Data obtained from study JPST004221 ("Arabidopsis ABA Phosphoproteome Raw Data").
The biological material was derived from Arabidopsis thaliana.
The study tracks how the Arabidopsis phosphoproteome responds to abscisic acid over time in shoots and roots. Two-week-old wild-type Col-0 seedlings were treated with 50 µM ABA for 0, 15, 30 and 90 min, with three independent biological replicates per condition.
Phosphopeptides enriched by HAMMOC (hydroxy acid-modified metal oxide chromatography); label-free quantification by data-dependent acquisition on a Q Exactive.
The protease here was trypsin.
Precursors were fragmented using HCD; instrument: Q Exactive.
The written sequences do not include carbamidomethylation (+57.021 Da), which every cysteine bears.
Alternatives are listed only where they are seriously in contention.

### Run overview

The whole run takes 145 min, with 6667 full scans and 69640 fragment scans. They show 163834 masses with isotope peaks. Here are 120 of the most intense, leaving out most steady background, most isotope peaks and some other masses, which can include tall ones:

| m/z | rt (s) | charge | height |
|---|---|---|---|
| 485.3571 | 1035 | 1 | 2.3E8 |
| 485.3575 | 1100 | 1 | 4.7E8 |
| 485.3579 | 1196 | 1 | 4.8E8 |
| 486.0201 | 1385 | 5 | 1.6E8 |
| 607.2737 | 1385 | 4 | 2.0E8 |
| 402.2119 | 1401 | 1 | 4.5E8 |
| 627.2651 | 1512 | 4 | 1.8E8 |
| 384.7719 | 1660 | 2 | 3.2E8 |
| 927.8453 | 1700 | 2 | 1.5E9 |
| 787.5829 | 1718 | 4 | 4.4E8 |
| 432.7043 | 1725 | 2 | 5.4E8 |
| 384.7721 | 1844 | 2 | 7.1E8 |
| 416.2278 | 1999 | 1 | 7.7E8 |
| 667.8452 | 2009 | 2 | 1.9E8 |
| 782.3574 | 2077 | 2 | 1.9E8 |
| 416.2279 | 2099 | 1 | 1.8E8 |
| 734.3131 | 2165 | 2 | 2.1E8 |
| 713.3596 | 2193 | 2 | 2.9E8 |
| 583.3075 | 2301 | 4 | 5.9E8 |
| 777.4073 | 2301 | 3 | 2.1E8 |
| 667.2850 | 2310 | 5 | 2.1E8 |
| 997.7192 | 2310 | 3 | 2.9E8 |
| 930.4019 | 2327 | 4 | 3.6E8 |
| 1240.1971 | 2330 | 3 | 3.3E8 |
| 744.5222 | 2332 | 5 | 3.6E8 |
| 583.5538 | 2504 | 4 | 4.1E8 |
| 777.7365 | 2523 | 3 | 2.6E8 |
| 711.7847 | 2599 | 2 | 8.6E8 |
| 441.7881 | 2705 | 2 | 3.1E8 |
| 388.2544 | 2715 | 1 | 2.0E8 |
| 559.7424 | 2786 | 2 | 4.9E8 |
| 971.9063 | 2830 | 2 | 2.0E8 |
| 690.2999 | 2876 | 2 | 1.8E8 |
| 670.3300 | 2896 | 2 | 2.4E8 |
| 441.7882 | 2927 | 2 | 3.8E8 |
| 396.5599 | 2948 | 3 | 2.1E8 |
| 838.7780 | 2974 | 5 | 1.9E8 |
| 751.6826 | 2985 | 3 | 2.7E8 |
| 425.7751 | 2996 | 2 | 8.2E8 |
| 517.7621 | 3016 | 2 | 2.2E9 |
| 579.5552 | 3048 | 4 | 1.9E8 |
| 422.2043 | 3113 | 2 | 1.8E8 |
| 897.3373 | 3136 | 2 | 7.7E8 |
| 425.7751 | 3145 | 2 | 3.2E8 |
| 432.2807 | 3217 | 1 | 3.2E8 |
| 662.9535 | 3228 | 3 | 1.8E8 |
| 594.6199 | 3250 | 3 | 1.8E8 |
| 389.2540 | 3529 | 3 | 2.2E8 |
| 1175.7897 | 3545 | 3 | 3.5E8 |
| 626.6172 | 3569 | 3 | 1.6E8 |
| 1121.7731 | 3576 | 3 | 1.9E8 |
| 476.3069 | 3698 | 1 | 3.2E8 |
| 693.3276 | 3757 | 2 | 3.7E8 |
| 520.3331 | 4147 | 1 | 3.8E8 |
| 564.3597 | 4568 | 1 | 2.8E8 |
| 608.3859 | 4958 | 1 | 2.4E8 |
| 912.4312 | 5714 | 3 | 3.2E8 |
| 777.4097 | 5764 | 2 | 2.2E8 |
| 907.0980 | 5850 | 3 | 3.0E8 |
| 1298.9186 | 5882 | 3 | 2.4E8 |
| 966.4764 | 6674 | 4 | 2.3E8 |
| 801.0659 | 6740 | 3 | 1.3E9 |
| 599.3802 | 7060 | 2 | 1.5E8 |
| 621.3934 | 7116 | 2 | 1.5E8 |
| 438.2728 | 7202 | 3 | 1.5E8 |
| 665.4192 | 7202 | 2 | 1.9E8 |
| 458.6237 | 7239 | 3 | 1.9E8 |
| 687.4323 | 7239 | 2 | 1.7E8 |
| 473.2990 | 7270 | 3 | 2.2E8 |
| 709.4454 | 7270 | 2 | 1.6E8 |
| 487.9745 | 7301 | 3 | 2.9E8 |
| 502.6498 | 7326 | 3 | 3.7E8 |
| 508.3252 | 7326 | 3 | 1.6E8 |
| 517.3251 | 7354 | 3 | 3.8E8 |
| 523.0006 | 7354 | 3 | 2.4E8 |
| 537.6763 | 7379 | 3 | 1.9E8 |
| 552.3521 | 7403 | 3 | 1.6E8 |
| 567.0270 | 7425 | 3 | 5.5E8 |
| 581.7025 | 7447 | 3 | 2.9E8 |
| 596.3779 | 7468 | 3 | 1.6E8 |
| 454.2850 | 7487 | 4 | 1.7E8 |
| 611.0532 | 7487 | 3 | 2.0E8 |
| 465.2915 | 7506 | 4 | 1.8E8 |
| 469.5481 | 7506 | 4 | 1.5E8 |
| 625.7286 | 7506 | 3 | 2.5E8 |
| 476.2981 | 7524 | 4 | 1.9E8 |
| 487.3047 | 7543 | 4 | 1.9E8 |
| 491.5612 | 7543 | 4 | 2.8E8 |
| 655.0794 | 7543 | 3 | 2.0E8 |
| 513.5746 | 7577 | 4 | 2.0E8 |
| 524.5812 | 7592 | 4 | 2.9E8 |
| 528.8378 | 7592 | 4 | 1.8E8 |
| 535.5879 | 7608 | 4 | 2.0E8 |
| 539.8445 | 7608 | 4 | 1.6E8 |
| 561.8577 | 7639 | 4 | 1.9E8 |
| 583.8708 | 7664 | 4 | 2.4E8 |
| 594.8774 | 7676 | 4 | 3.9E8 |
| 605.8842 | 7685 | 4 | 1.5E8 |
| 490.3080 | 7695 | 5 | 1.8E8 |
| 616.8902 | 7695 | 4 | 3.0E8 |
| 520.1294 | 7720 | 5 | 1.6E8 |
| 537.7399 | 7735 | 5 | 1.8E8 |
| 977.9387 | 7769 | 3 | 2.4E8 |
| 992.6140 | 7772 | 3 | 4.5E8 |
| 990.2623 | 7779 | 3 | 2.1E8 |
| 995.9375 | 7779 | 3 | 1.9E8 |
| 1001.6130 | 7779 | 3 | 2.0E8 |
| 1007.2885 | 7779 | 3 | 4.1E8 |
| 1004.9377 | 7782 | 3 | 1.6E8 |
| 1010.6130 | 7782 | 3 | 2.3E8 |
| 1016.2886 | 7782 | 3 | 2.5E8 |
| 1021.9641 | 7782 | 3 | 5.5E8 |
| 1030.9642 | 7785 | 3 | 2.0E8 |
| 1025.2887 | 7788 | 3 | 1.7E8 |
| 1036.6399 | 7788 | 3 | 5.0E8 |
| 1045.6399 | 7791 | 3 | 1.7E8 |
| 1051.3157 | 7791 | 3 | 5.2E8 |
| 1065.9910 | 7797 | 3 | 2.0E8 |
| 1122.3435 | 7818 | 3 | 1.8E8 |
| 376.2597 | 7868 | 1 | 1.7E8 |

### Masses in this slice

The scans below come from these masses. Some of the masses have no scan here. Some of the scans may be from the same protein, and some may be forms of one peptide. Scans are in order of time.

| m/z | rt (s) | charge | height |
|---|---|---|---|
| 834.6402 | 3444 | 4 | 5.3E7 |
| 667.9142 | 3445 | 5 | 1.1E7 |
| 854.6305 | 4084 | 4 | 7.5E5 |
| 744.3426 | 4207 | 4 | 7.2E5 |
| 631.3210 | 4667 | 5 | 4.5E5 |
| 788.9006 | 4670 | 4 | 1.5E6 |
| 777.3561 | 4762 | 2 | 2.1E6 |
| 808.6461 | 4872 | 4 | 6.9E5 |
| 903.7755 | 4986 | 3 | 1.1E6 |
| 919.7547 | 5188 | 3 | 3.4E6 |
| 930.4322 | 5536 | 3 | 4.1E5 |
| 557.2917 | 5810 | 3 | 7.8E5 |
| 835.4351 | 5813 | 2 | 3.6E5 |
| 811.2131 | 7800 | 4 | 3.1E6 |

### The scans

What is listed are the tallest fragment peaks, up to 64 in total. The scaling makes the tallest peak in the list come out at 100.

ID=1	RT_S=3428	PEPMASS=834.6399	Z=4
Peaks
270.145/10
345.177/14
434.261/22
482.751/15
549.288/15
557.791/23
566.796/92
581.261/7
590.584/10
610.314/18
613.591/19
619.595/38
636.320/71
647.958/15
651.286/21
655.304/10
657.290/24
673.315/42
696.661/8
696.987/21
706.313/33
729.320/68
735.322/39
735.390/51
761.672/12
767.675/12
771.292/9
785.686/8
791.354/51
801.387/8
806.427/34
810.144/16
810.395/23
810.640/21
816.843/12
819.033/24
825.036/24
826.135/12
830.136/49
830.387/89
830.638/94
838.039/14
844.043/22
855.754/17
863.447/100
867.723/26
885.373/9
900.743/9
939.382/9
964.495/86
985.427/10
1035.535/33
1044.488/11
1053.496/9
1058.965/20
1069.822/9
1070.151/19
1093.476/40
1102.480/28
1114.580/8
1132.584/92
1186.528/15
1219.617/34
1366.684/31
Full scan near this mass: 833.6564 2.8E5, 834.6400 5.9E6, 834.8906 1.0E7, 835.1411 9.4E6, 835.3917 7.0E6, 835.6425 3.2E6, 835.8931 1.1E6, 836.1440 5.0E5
Match: KTDGS(ph)TTPAYAHGQHHSIFSPATGAVSDSSLK, 45% or KTDGSTT(ph)PAYAHGQHHSIFSPATGAVSDSSLK, 30% or KTDGST(ph)TPAYAHGQHHSIFSPATGAVSDSSLK, 15%
Same sequence; the site is what is uncertain.
From: Phosphoenolpyruvate carboxykinase (ATP) 1 (PCK1, Q9T074)
Ions assigned under the best match:
270.145 internal TPA
345.177 b3
434.261 y4
482.751 y10++
549.288 y5
557.791 y12-H2O++
566.796 y12++
590.584 b16+++
610.314 y13++
619.595 b17+++
636.320 y6
657.290 b18+++
673.315 b7-H3PO4
706.313 b19+++
735.322 b20+++
735.390 y7
767.675 b21+++
771.292 b7
791.354 b22+++
806.427 y8
810.144 parent-H3PO4++++
810.395 parent-H3PO4++++ isotope
810.640 parent-H3PO4++++ 2nd isotope
816.843 b15++
825.036 b23+++
830.136 parent-H2O++++
830.387 parent-NH3++++
830.638 parent-NH3++++ isotope
844.043 b24+++
855.754 y25+++
863.447 y9
867.723 b25+++
885.373 b16++
900.743 b26+++
939.382 b9
964.495 y10
985.427 b18++
1035.535 y11
1053.496 b20-H3PO4++
1058.965 b19++
1069.822 y31+++
1070.151 y31+++ isotope
1093.476 b20-H2O++
1102.480 b20++
1114.580 y12-H2O
1132.584 y12
1186.528 b22++
1219.617 y13
1366.684 y14

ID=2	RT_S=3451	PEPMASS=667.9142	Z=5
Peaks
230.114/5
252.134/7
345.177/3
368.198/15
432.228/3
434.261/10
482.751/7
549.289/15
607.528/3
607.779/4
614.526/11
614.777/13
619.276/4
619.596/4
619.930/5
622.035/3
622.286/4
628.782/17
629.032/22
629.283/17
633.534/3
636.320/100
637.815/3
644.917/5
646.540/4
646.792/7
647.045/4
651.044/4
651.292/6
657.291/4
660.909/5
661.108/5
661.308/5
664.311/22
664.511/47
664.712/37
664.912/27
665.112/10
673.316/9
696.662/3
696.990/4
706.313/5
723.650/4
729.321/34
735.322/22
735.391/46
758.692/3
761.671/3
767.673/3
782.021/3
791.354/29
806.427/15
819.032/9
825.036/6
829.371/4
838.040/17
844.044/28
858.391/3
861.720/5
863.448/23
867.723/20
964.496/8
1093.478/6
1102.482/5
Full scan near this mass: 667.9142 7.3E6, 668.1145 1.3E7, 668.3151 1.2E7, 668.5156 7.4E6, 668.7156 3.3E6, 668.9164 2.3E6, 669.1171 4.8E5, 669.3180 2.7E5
Match: KTDGSTTPAYAHGQHHSIFS(ph)PATGAVSDSSLK, 40% or KTDGSTT(ph)PAYAHGQHHSIFSPATGAVSDSSLK, 20% or KTDGS(ph)TTPAYAHGQHHSIFSPATGAVSDSSLK, 15% or KTDGSTTPAYAHGQHHS(ph)IFSPATGAVSDSSLK, 10%
Same sequence; the site is what is uncertain.
From: Phosphoenolpyruvate carboxykinase (ATP) 1 (PCK1, Q9T074), if the peptide is right
Ions assigned under the best match:
230.114 internal ATG
345.177 b3
368.198 y7++
432.228 y9++
434.261 y4
482.751 y10++
549.289 y5
636.320 y6
664.311 parent-H2O^5
664.511 parent-NH3^5
664.712 parent-NH3^5 isotope
664.912 parent-NH3^5 2nd isotope
665.112 parent-NH3^5 3rd isotope
673.316 b7-H2O
735.322 b20+++
735.391 y7
767.673 b21+++
791.354 b22+++
806.427 y8
825.036 b23+++
844.044 b24+++
863.448 y9
867.723 b25+++
964.496 y10
1093.478 b20-H2O++
1102.482 b20++

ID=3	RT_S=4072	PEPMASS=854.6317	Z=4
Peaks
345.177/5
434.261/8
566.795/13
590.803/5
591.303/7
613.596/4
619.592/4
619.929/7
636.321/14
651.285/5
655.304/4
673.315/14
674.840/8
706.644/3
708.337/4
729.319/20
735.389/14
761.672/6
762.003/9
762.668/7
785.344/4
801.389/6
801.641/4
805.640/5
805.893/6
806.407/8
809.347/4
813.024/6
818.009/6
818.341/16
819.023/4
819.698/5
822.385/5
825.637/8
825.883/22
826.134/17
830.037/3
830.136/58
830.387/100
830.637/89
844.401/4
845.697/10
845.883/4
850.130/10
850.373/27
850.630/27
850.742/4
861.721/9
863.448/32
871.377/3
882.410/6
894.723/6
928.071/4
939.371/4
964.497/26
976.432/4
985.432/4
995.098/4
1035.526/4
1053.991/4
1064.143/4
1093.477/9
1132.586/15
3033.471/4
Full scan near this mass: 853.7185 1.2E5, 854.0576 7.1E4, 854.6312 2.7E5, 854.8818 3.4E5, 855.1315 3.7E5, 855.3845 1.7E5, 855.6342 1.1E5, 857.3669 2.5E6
Match: KTDGSTT(ph)PAYAHGQHHSIFS(ph)PATGAVSDSSLK, 40% or KTDGS(ph)TTPAYAHGQHHSIFS(ph)PATGAVSDSSLK, 25% or KTDGST(ph)TPAYAHGQHHSIFS(ph)PATGAVSDSSLK, 15%
Same sequence; the site is what is uncertain.
From: Phosphoenolpyruvate carboxykinase (ATP) 1 (PCK1, Q9T074), if the peptide is right
Ions assigned under the best match:
345.177 b3
434.261 y4
566.795 y12++
619.592 b17+++
619.929 b17+++ isotope
636.321 y6
673.315 b7-H3PO4
674.840 y14-H3PO4++
735.389 y7
818.009 b22+++
818.341 b22+++ isotope
830.136 parent-H3PO4++++
830.387 parent-H3PO4++++ isotope
830.637 parent-H3PO4++++ 2nd isotope
850.130 parent-H2O++++
850.373 parent-NH3++++
850.630 parent-NH3++++ isotope
863.448 y9
882.410 y25+++
964.497 y10
976.432 y27+++
985.432 b18++
1035.526 y11
1093.477 b20-H3PO4++
1132.586 y12

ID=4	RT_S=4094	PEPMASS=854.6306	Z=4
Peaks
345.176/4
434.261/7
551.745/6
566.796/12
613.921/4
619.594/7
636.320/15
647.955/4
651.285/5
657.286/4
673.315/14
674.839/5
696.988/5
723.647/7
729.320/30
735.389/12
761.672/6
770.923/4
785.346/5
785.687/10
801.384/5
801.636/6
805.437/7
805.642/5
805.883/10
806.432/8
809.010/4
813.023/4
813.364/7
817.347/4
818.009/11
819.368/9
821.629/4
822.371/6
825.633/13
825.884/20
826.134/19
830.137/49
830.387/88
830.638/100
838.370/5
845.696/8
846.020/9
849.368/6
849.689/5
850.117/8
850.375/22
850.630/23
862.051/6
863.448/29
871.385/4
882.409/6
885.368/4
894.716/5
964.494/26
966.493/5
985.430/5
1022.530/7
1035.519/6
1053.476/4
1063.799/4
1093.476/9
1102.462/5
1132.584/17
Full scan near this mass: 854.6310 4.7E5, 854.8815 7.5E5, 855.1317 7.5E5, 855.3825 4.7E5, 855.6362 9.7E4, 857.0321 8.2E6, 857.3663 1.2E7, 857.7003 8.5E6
Match: KTDGSTT(ph)PAYAHGQHHSIFS(ph)PATGAVSDSSLK, 40% or KTDGS(ph)TTPAYAHGQHHSIFS(ph)PATGAVSDSSLK, 25% or KTDGST(ph)TPAYAHGQHHSIFS(ph)PATGAVSDSSLK, 15% or KTDGSTTPAY(ph)AHGQHHSIFS(ph)PATGAVSDSSLK, 5%
Same sequence; the site is what is uncertain.
From: Phosphoenolpyruvate carboxykinase (ATP) 1 (PCK1, Q9T074)
Ions assigned under the best match:
345.176 b3
434.261 y4
566.796 y12++
619.594 b17+++
636.320 y6
657.286 b18+++
673.315 b7-H3PO4
674.839 y14-H3PO4++
735.389 y7
806.432 y8
818.009 b22+++
830.137 parent-H3PO4++++
830.387 parent-H3PO4++++ isotope
830.638 parent-H3PO4++++ 2nd isotope
850.375 parent-NH3++++
850.630 parent-NH3++++ isotope
863.448 y9
882.409 y25+++
885.368 b16++
964.494 y10
985.430 b18++
1053.476 y20++
1093.476 b20-H3PO4++
1132.584 y12

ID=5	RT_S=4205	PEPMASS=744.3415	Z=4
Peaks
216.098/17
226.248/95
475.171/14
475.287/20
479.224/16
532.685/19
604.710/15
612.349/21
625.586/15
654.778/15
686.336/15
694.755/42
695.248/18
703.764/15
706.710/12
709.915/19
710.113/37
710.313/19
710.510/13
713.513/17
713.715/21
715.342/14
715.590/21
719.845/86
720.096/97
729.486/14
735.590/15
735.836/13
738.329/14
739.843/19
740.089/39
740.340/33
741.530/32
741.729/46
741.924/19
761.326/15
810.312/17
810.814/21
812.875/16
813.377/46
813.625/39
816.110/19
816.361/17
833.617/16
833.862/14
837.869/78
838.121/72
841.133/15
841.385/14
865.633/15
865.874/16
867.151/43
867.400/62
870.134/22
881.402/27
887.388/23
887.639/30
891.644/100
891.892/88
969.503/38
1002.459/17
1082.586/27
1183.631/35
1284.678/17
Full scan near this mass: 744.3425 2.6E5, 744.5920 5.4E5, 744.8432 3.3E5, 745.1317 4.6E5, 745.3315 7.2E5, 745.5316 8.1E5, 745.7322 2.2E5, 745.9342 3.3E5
Match: RGS(ph)GVCHDDSGPTVNATTIDELHSLQK, 90%
From: Phosphoenolpyruvate carboxykinase (ATP) 1 (PCK1, Q9T074)
Ions assigned:
475.171 b8++
475.287 y4
532.685 b9++
604.710 b11++
612.349 y5
654.778 b13-H3PO4++
694.755 b13-H2O++
695.248 b13-NH3++
703.764 b13++
719.845 parent-H3PO4++++
720.096 parent-H3PO4++++ isotope
739.843 parent-H2O++++
740.089 parent-NH3++++
740.340 parent-NH3++++ isotope
761.326 b15-H3PO4++
810.312 b15++
810.814 b15++ isotope
813.377 y22+++
969.503 y8
1082.586 y9
1183.631 y10
1284.678 y11

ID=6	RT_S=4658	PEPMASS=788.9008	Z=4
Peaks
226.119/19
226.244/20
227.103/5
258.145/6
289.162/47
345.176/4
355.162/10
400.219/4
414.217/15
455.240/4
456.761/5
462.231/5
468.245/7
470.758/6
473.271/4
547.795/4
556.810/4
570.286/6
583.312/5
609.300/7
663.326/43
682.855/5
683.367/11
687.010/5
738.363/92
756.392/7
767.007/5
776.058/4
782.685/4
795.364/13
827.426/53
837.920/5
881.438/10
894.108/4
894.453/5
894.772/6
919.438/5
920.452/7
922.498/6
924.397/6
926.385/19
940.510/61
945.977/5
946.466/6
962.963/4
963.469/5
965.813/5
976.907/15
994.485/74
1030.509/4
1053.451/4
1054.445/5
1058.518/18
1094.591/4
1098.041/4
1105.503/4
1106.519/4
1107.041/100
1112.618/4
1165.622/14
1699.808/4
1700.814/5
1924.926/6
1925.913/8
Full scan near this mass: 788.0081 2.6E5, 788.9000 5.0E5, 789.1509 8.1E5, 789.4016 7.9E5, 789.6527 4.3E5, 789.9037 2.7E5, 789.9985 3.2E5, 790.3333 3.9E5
Match: SGISKPEQIPGAPESYFHDRPIITQN(deam)NR, 95%
From: hypothetical protein (AT9943_LOCUS14584, A0A7G2F0P1)
Ions assigned:
226.119 internal PGA
227.103 internal PE
258.145 b3
289.162 y2
345.176 b4
355.162 internal PEQ
414.217 b8++
468.245 internal PEQI
470.758 b9++
473.271 b5
547.795 b11++
556.810 y9++
583.312 b12++
663.326 y16+++
682.855 y11++
687.010 y17+++
738.363 y19+++
756.392 y12++
776.058 y20+++
827.426 b8
837.920 y13++
881.438 y14++
894.108 y23+++
922.498 b9-H2O
940.510 b9
963.469 b18++
965.813 y25+++
994.485 y16++
1058.518 y18++
1094.591 b11
1098.041 y19-H2O++
1107.041 y19++
1112.618 y9
1165.622 b12

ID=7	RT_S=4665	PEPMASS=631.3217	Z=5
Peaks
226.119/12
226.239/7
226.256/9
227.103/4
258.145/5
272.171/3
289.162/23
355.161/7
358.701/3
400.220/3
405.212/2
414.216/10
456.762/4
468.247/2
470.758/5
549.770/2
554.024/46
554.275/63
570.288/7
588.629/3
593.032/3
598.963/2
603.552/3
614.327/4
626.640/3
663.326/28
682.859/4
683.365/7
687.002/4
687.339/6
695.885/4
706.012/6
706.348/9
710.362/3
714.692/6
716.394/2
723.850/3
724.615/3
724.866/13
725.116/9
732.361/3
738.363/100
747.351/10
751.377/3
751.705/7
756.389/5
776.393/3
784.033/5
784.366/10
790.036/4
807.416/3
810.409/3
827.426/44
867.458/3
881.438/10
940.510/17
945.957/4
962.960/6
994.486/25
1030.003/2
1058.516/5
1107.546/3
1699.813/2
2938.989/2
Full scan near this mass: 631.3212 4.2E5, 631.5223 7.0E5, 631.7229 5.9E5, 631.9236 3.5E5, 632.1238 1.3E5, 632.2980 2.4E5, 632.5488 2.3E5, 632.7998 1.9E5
The same neutral mass as scan 6, in a different charge state and at about the same time. Recurring here: scan 6's y11++, y12++, y14++, y16++, y16+++, y17+++, y18++ and y19+++.
Match: SGISKPEQIPGAPESYFHDRPIITQN(deam)NR, 85%
From: hypothetical protein (AT9943_LOCUS14584, A0A7G2F0P1)
Ions assigned:
226.119 internal PGA
227.103 internal PE
258.145 b3
289.162 y2
355.161 internal PEQ
405.212 b8-H2O++
414.216 b8++
468.247 internal PEQI
470.758 b9++
614.327 y10++
663.326 y16+++
682.859 y11++
687.002 y17+++
687.339 y17+++ isotope
706.012 y18+++
706.348 y18+++ isotope
738.363 y19+++
756.389 y12++
827.426 b8
881.438 y14++
940.510 b9
945.957 y15++
994.486 y16++
1030.003 y17++
1058.516 y18++

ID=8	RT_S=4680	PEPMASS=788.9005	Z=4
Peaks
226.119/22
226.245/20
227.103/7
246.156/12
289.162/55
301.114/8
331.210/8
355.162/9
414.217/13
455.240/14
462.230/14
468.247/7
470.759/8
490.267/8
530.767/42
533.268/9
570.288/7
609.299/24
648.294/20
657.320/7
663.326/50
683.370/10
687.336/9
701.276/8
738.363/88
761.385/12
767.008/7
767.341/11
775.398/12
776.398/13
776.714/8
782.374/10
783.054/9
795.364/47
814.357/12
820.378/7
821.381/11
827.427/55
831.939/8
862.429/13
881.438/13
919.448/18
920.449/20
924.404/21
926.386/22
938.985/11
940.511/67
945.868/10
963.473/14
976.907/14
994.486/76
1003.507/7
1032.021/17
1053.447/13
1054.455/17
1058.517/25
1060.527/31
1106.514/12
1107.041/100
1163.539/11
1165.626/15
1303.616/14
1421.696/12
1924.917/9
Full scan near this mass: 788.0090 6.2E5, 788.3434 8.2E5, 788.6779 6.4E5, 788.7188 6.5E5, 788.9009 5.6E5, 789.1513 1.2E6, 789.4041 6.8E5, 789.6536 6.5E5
Same neutral mass as scan 7, at another charge and at about the same time. The peaks in common include that scan's b9, b9++, y2, y14++, y16++, y16+++, y18++ and y19+++.
Match: SGISKPEQIPGAPESYFHDRPIITQN(deam)NR, 85%
From: hypothetical protein (AT9943_LOCUS14584, A0A7G2F0P1)
Ions assigned:
226.119 internal PGA
227.103 internal PE
289.162 y2
355.162 internal PEQ
414.217 b8++
468.247 internal PEQI
470.759 b9++
663.326 y16+++
738.363 y19+++
827.427 b8
881.438 y14++
940.511 b9
963.473 b18++
994.486 y16++
1003.507 y26+++
1058.517 y18++
1107.041 y19++
1165.626 b12

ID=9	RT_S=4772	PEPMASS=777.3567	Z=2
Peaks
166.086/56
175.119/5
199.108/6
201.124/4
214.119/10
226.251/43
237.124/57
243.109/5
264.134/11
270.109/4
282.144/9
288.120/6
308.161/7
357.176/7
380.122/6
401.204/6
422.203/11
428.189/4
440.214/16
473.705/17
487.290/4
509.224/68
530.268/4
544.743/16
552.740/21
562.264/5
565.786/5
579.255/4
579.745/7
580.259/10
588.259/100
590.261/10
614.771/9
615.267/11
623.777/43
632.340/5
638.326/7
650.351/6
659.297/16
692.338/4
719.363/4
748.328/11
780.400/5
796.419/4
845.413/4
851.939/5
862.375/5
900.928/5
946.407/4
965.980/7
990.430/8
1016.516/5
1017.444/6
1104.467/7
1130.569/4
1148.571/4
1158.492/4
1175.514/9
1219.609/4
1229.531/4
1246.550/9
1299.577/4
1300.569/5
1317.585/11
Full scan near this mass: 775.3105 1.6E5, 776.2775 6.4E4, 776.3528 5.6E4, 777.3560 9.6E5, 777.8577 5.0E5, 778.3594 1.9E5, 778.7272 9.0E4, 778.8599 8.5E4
Match: SAPTT(ph)PINQNAAAAF, 90% or S(ph)APTTPINQNAAAAF, 5%
Same sequence; the site is what is uncertain.
From: Phosphoenolpyruvate carboxykinase (ATP) 1 (PCK1, Q9T074)
Ions assigned under the best match:
166.086 y1
214.119 internal AAA
237.124 y2
308.161 y3
357.176 b4
380.122 internal PTT(ph)
428.189 internal NQNA
440.214 b5-H3PO4
590.261 internal PTT(ph)PI
638.326 internal PINQNA
650.351 b7-H3PO4
692.338 y7
748.328 b7
862.375 b8
990.430 b9
1016.516 y10
1104.467 b10
1148.571 b12-H3PO4
1158.492 b11-NH3
1175.514 b11
1219.609 b13-H3PO4
1229.531 b12-NH3
1246.550 b12
1299.577 b13-H2O
1300.569 b13-NH3
1317.585 b13

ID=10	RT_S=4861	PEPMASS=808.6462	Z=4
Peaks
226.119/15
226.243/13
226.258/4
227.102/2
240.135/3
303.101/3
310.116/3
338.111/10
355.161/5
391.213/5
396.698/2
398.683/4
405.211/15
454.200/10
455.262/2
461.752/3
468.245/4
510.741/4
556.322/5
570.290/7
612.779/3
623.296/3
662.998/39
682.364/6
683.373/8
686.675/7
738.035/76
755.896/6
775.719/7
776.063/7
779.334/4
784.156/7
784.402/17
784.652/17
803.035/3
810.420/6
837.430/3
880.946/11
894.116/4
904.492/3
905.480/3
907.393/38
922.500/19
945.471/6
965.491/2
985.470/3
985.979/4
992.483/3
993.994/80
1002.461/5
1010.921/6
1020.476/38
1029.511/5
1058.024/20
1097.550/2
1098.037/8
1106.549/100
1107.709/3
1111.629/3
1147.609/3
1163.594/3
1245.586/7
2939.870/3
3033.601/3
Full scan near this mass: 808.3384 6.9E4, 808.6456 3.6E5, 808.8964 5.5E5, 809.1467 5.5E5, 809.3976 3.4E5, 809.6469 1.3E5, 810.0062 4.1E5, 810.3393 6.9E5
Match: S(ph)GISKPEQIPGAPESYFHDRPIITQNNR, 85% or SGIS(ph)KPEQIPGAPESYFHDRPIITQNNR, 15%
Same sequence; the site is what is uncertain.
From: hypothetical protein (AT9943_LOCUS14584, A0A7G2F0P1)
Ions assigned under the best match:
226.119 internal PGA
227.102 internal PE
240.135 b3-H3PO4
310.116 a3
338.111 b3
355.161 internal PEQ
405.211 b8-H3PO4++
454.200 b8++
455.262 b5-H3PO4
461.752 b9-H3PO4++
468.245 internal PEQI
510.741 b9++
556.322 y9++
623.296 b12++
662.998 y16+++
682.364 y11++
686.675 y17+++
738.035 y19+++
755.896 y12++
779.334 b7
784.156 parent-H3PO4++++
784.402 parent-H3PO4++++ isotope
784.652 parent-H3PO4++++ 2nd isotope
837.430 y13++
880.946 y14++
907.393 b8
922.500 b9-H3PO4
945.471 y15++
965.491 y25+++
992.483 a9
993.994 y16++
1002.461 b9-H2O
1020.476 b9
1029.511 y17++
1058.024 y18++
1097.550 y19-H2O++
1098.037 y19-NH3++
1106.549 y19++
1111.629 y9
1147.609 b12-H3PO4
1245.586 b12

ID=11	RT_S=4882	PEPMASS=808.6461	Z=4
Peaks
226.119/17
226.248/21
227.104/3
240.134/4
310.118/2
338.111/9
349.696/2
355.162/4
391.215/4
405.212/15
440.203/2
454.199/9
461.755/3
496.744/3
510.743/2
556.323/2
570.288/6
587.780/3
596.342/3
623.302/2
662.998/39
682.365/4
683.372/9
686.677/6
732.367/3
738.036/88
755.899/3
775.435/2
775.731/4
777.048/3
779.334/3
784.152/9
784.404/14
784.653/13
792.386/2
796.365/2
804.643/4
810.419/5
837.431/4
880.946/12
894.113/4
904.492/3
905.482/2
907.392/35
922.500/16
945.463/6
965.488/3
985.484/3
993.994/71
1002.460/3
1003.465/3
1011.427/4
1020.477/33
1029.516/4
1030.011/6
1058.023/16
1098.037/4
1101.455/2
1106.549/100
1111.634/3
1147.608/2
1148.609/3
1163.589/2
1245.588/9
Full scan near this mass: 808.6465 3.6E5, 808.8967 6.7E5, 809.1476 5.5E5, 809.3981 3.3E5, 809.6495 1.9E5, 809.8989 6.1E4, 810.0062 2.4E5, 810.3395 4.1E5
Same precursor as scan 10 and at about the same time. Shared peaks include that scan's y16++, y16+++, y17++, y17+++, y18++, y19++, y19+++ and y25+++.
Match: S(ph)GISKPEQIPGAPESYFHDRPIITQNNR, 90% or SGIS(ph)KPEQIPGAPESYFHDRPIITQNNR, 5%
Same sequence; the site is what is uncertain.
From: hypothetical protein (AT9943_LOCUS14584, A0A7G2F0P1)
Ions assigned under the best match:
226.119 internal PGA
227.104 internal PE
240.134 b3-H3PO4
310.118 a3
338.111 b3
355.162 internal PEQ
405.212 b8-H3PO4++
454.199 b8++
461.755 b9-H3PO4++
510.743 b9++
556.323 y9++
587.780 b11++
623.302 b12++
662.998 y16+++
682.365 y11++
686.677 y17+++
738.036 y19+++
755.899 y12++
775.731 y20+++
779.334 b7
784.152 parent-H3PO4++++
784.404 parent-H3PO4++++ isotope
784.653 parent-H3PO4++++ 2nd isotope
837.431 y13++
880.946 y14++
907.392 b8
922.500 b9-H3PO4
945.463 y15++
965.488 y25+++
985.484 y16-NH3++
993.994 y16++
1002.460 b9-H2O
1003.465 b18++
1020.477 b9
1029.516 y17++
1030.011 y17++ isotope
1058.023 y18++
1098.037 y19-NH3++
1106.549 y19++
1111.634 y9
1147.608 b12-H3PO4
1148.609 b12-H3PO4 isotope
1245.588 b12

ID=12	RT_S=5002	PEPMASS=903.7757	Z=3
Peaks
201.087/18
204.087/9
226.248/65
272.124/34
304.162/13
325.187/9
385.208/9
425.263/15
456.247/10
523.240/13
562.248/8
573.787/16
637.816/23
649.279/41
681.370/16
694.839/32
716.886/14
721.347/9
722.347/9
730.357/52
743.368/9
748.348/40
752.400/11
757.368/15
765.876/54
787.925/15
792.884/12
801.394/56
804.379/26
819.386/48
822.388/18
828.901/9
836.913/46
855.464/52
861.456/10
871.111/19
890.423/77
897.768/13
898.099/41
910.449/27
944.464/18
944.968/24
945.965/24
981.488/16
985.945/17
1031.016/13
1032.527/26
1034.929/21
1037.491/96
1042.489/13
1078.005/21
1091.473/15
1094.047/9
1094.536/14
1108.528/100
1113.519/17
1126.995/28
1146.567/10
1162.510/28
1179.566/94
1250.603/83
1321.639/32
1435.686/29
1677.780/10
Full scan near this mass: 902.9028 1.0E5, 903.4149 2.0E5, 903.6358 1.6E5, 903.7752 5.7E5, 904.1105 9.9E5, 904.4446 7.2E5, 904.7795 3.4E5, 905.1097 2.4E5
Match: KRS(ph)APTTPINQNAAAAFAAVSEEER, 98%
From: Phosphoenolpyruvate carboxykinase (ATP) 1 (PCK1, Q9T074)
Ions assigned:
304.162 y2
325.187 internal PIN
425.263 b4-H3PO4
523.240 b4
562.248 y4
573.787 b10++
637.816 b11++
649.279 y5
681.370 b13-H3PO4++
694.839 b12++
716.886 b14-H3PO4++
721.347 b6
730.357 b13++
748.348 y6
752.400 b15-H3PO4++
757.368 b14-NH3++
765.876 b14++
787.925 b16-H3PO4++
792.884 b15-NH3++
801.394 b15++
804.379 b7-H2O
819.386 y7
822.388 b7
836.913 b16++
861.456 b17-H3PO4++
871.111 parent-H3PO4+++
890.423 y8
897.768 parent-H2O+++
898.099 parent-NH3+++
910.449 b17++
944.464 y18++
944.968 y18++ isotope
945.965 b18++
981.488 b19++
1031.016 b20++
1032.527 b9
1037.491 y9
1094.047 y21++
1108.528 y10
1146.567 b10
1179.566 y11
1250.603 y12
1321.639 y13
1435.686 y14
1677.780 y16

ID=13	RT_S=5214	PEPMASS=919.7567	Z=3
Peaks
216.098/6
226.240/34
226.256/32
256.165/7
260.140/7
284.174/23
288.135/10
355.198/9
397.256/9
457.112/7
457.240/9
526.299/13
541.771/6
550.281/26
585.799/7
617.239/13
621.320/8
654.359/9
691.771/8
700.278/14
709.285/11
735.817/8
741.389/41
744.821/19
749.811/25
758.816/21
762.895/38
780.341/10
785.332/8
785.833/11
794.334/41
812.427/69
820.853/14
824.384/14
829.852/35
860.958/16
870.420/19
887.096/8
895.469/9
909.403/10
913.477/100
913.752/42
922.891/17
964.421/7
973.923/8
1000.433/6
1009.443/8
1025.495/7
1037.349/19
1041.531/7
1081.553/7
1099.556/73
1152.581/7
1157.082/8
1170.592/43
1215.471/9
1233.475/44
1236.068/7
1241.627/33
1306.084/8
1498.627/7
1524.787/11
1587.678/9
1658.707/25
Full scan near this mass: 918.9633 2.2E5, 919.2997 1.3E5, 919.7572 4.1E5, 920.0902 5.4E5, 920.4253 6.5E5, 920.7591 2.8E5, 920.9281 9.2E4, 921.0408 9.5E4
Match: no peptide assigned

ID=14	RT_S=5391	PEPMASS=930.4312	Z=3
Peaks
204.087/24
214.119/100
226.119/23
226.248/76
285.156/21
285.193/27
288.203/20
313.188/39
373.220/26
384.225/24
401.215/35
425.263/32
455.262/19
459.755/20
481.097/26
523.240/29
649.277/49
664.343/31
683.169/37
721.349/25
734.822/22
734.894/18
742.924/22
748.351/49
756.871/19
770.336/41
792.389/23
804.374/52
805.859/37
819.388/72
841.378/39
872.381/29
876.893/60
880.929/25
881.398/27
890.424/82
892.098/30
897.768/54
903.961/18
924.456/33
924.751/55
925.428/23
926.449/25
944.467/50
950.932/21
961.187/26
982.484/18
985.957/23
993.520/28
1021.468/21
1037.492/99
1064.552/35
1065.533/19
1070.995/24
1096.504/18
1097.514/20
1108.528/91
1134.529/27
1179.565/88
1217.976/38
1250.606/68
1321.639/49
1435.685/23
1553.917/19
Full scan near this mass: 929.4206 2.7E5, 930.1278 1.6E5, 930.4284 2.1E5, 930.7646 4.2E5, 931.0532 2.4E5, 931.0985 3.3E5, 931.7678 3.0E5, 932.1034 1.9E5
Compared with scan 12, the neutral mass is about 79.97 Da heavier. Shared peaks include scan 12's y8, y9, y10, y11, y12, y13, y14 and y18++. Moved by the same mass, divided by the ion's charge: that scan's b12++ to 734.822, b13++ to 770.336, b14++ to 805.859, b15++ to 841.378, b16++ to 876.893.
Match: KRS(ph)APT(ph)TPINQNAAAAFAAVSEEER, 70% or KRS(ph)APTT(ph)PINQNAAAAFAAVSEEER, 25%
Same sequence; the site is what is uncertain.
From: Phosphoenolpyruvate carboxykinase (ATP) 1 (PCK1, Q9T074)
Ions assigned under the best match:
214.119 internal AAA
285.156 internal AAAA
425.263 b4-H3PO4
523.240 b4
649.277 y5
721.349 b13-H3PO4++
734.822 b12++
748.351 y6
756.871 b14-H3PO4++
770.336 b13++
792.389 b15-H3PO4++
804.374 b7-H3PO4
805.859 b14++
819.388 y7
841.378 b15++
876.893 b16++
890.424 y8
897.768 parent-H3PO4+++
924.751 parent-NH3+++
944.467 y18++
985.957 b18++
1021.468 b19++
1037.492 y9
1065.533 b21-H3PO4++
1070.995 b20++
1108.528 y10
1179.565 y11
1250.606 y12
1321.639 y13
1435.685 y14

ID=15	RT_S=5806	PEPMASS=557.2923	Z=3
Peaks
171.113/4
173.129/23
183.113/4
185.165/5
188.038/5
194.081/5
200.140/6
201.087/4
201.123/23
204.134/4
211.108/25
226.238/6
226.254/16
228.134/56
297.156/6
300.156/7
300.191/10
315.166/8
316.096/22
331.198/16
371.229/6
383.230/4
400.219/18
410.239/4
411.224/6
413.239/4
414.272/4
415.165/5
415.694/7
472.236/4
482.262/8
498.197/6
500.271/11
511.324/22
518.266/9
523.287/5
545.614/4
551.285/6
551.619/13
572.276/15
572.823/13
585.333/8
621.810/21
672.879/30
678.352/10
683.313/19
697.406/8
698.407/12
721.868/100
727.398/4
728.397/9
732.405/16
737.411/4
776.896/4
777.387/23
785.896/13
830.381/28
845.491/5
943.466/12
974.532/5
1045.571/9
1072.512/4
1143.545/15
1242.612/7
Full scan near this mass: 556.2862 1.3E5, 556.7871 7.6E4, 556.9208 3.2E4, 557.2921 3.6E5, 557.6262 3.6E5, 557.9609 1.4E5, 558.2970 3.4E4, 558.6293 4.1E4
Match: VQSIVAEIFGKS(ph)PSK, 98%
From: Heat shock 70 kDa protein 10, mitochondrial (HSP70-10, Q9LDZ0)
Ions assigned:
171.113 internal VA
173.129 internal SI-CO
183.113 internal SI-H2O
200.140 a2
201.087 internal AE
201.123 internal SI
211.108 b2-NH3
228.134 b2
297.156 b3-H2O
300.156 internal VAE
300.191 internal SIV
315.166 b3
331.198 y3
371.229 internal SIVA
400.219 y4-H3PO4
410.239 b4-H2O
411.224 b4-NH3
413.239 internal IVAE
415.694 y7++
472.236 y8++
498.197 y4
523.287 y10-H3PO4++
551.285 parent-H2O+++
551.619 parent-NH3+++
572.276 y10++
572.823 y11-H3PO4++
585.333 y6-H3PO4
621.810 y11++
672.879 y13-H3PO4++
678.352 y12++
683.313 y6
721.868 y13++
727.398 b7
732.405 y7-H3PO4
776.896 y14-H2O++
777.387 y14-NH3++
785.896 y14++
830.381 y7
845.491 y8-H3PO4
943.466 y8
974.532 y9-H3PO4
1045.571 y10-H3PO4
1072.512 y9
1143.545 y10
1242.612 y11

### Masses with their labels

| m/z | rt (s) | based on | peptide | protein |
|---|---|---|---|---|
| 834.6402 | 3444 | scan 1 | KTDGS(ph)TTPAYAHGQHHSIFSPATGAVSDSSLK (site uncertain) | PCK1 |
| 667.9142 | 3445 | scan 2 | KTDGSTTPAYAHGQHHSIFS(ph)PATGAVSDSSLK (only a guess) | PCK1, if the peptide is right |
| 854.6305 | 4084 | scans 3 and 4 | KTDGSTT(ph)PAYAHGQHHSIFS(ph)PATGAVSDSSLK (site uncertain) | PCK1 |
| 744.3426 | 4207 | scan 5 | RGS(ph)GVCHDDSGPTVNATTIDELHSLQK | PCK1 |
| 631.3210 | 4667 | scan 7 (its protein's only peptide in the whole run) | SGISKPEQIPGAPESYFHDRPIITQN(deam)NR | hypothetical protein (A0A7G2F0P1) (rests on one peptide) |
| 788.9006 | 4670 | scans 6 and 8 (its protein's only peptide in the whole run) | SGISKPEQIPGAPESYFHDRPIITQN(deam)NR | hypothetical protein (A0A7G2F0P1) (rests on one peptide) |
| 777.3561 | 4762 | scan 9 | SAPTT(ph)PINQNAAAAF (site uncertain) | PCK1 |
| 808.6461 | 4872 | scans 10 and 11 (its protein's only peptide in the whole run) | S(ph)GISKPEQIPGAPESYFHDRPIITQNNR (site uncertain) | hypothetical protein (A0A7G2F0P1) (rests on one peptide) |
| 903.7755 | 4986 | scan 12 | KRS(ph)APTTPINQNAAAAFAAVSEEER | PCK1 |
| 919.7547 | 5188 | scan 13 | not assigned | - |
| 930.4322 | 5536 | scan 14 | KRS(ph)APT(ph)TPINQNAAAAFAAVSEEER (site uncertain) | PCK1 |
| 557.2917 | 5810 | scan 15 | VQSIVAEIFGKS(ph)PSK | HSP70-10 |
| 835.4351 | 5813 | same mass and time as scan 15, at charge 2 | VQSIVAEIFGKS(ph)PSK | HSP70-10 |
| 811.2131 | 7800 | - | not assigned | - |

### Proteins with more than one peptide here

- Scans 1, 4, 5, 9, 12 and 14: 4 peptides of Phosphoenolpyruvate carboxykinase (ATP) 1 (PCK1, Q9T074). These scans cover residues 33-84 and 116-147 of its 671 residues. Scans 2 and 3 may belong here too.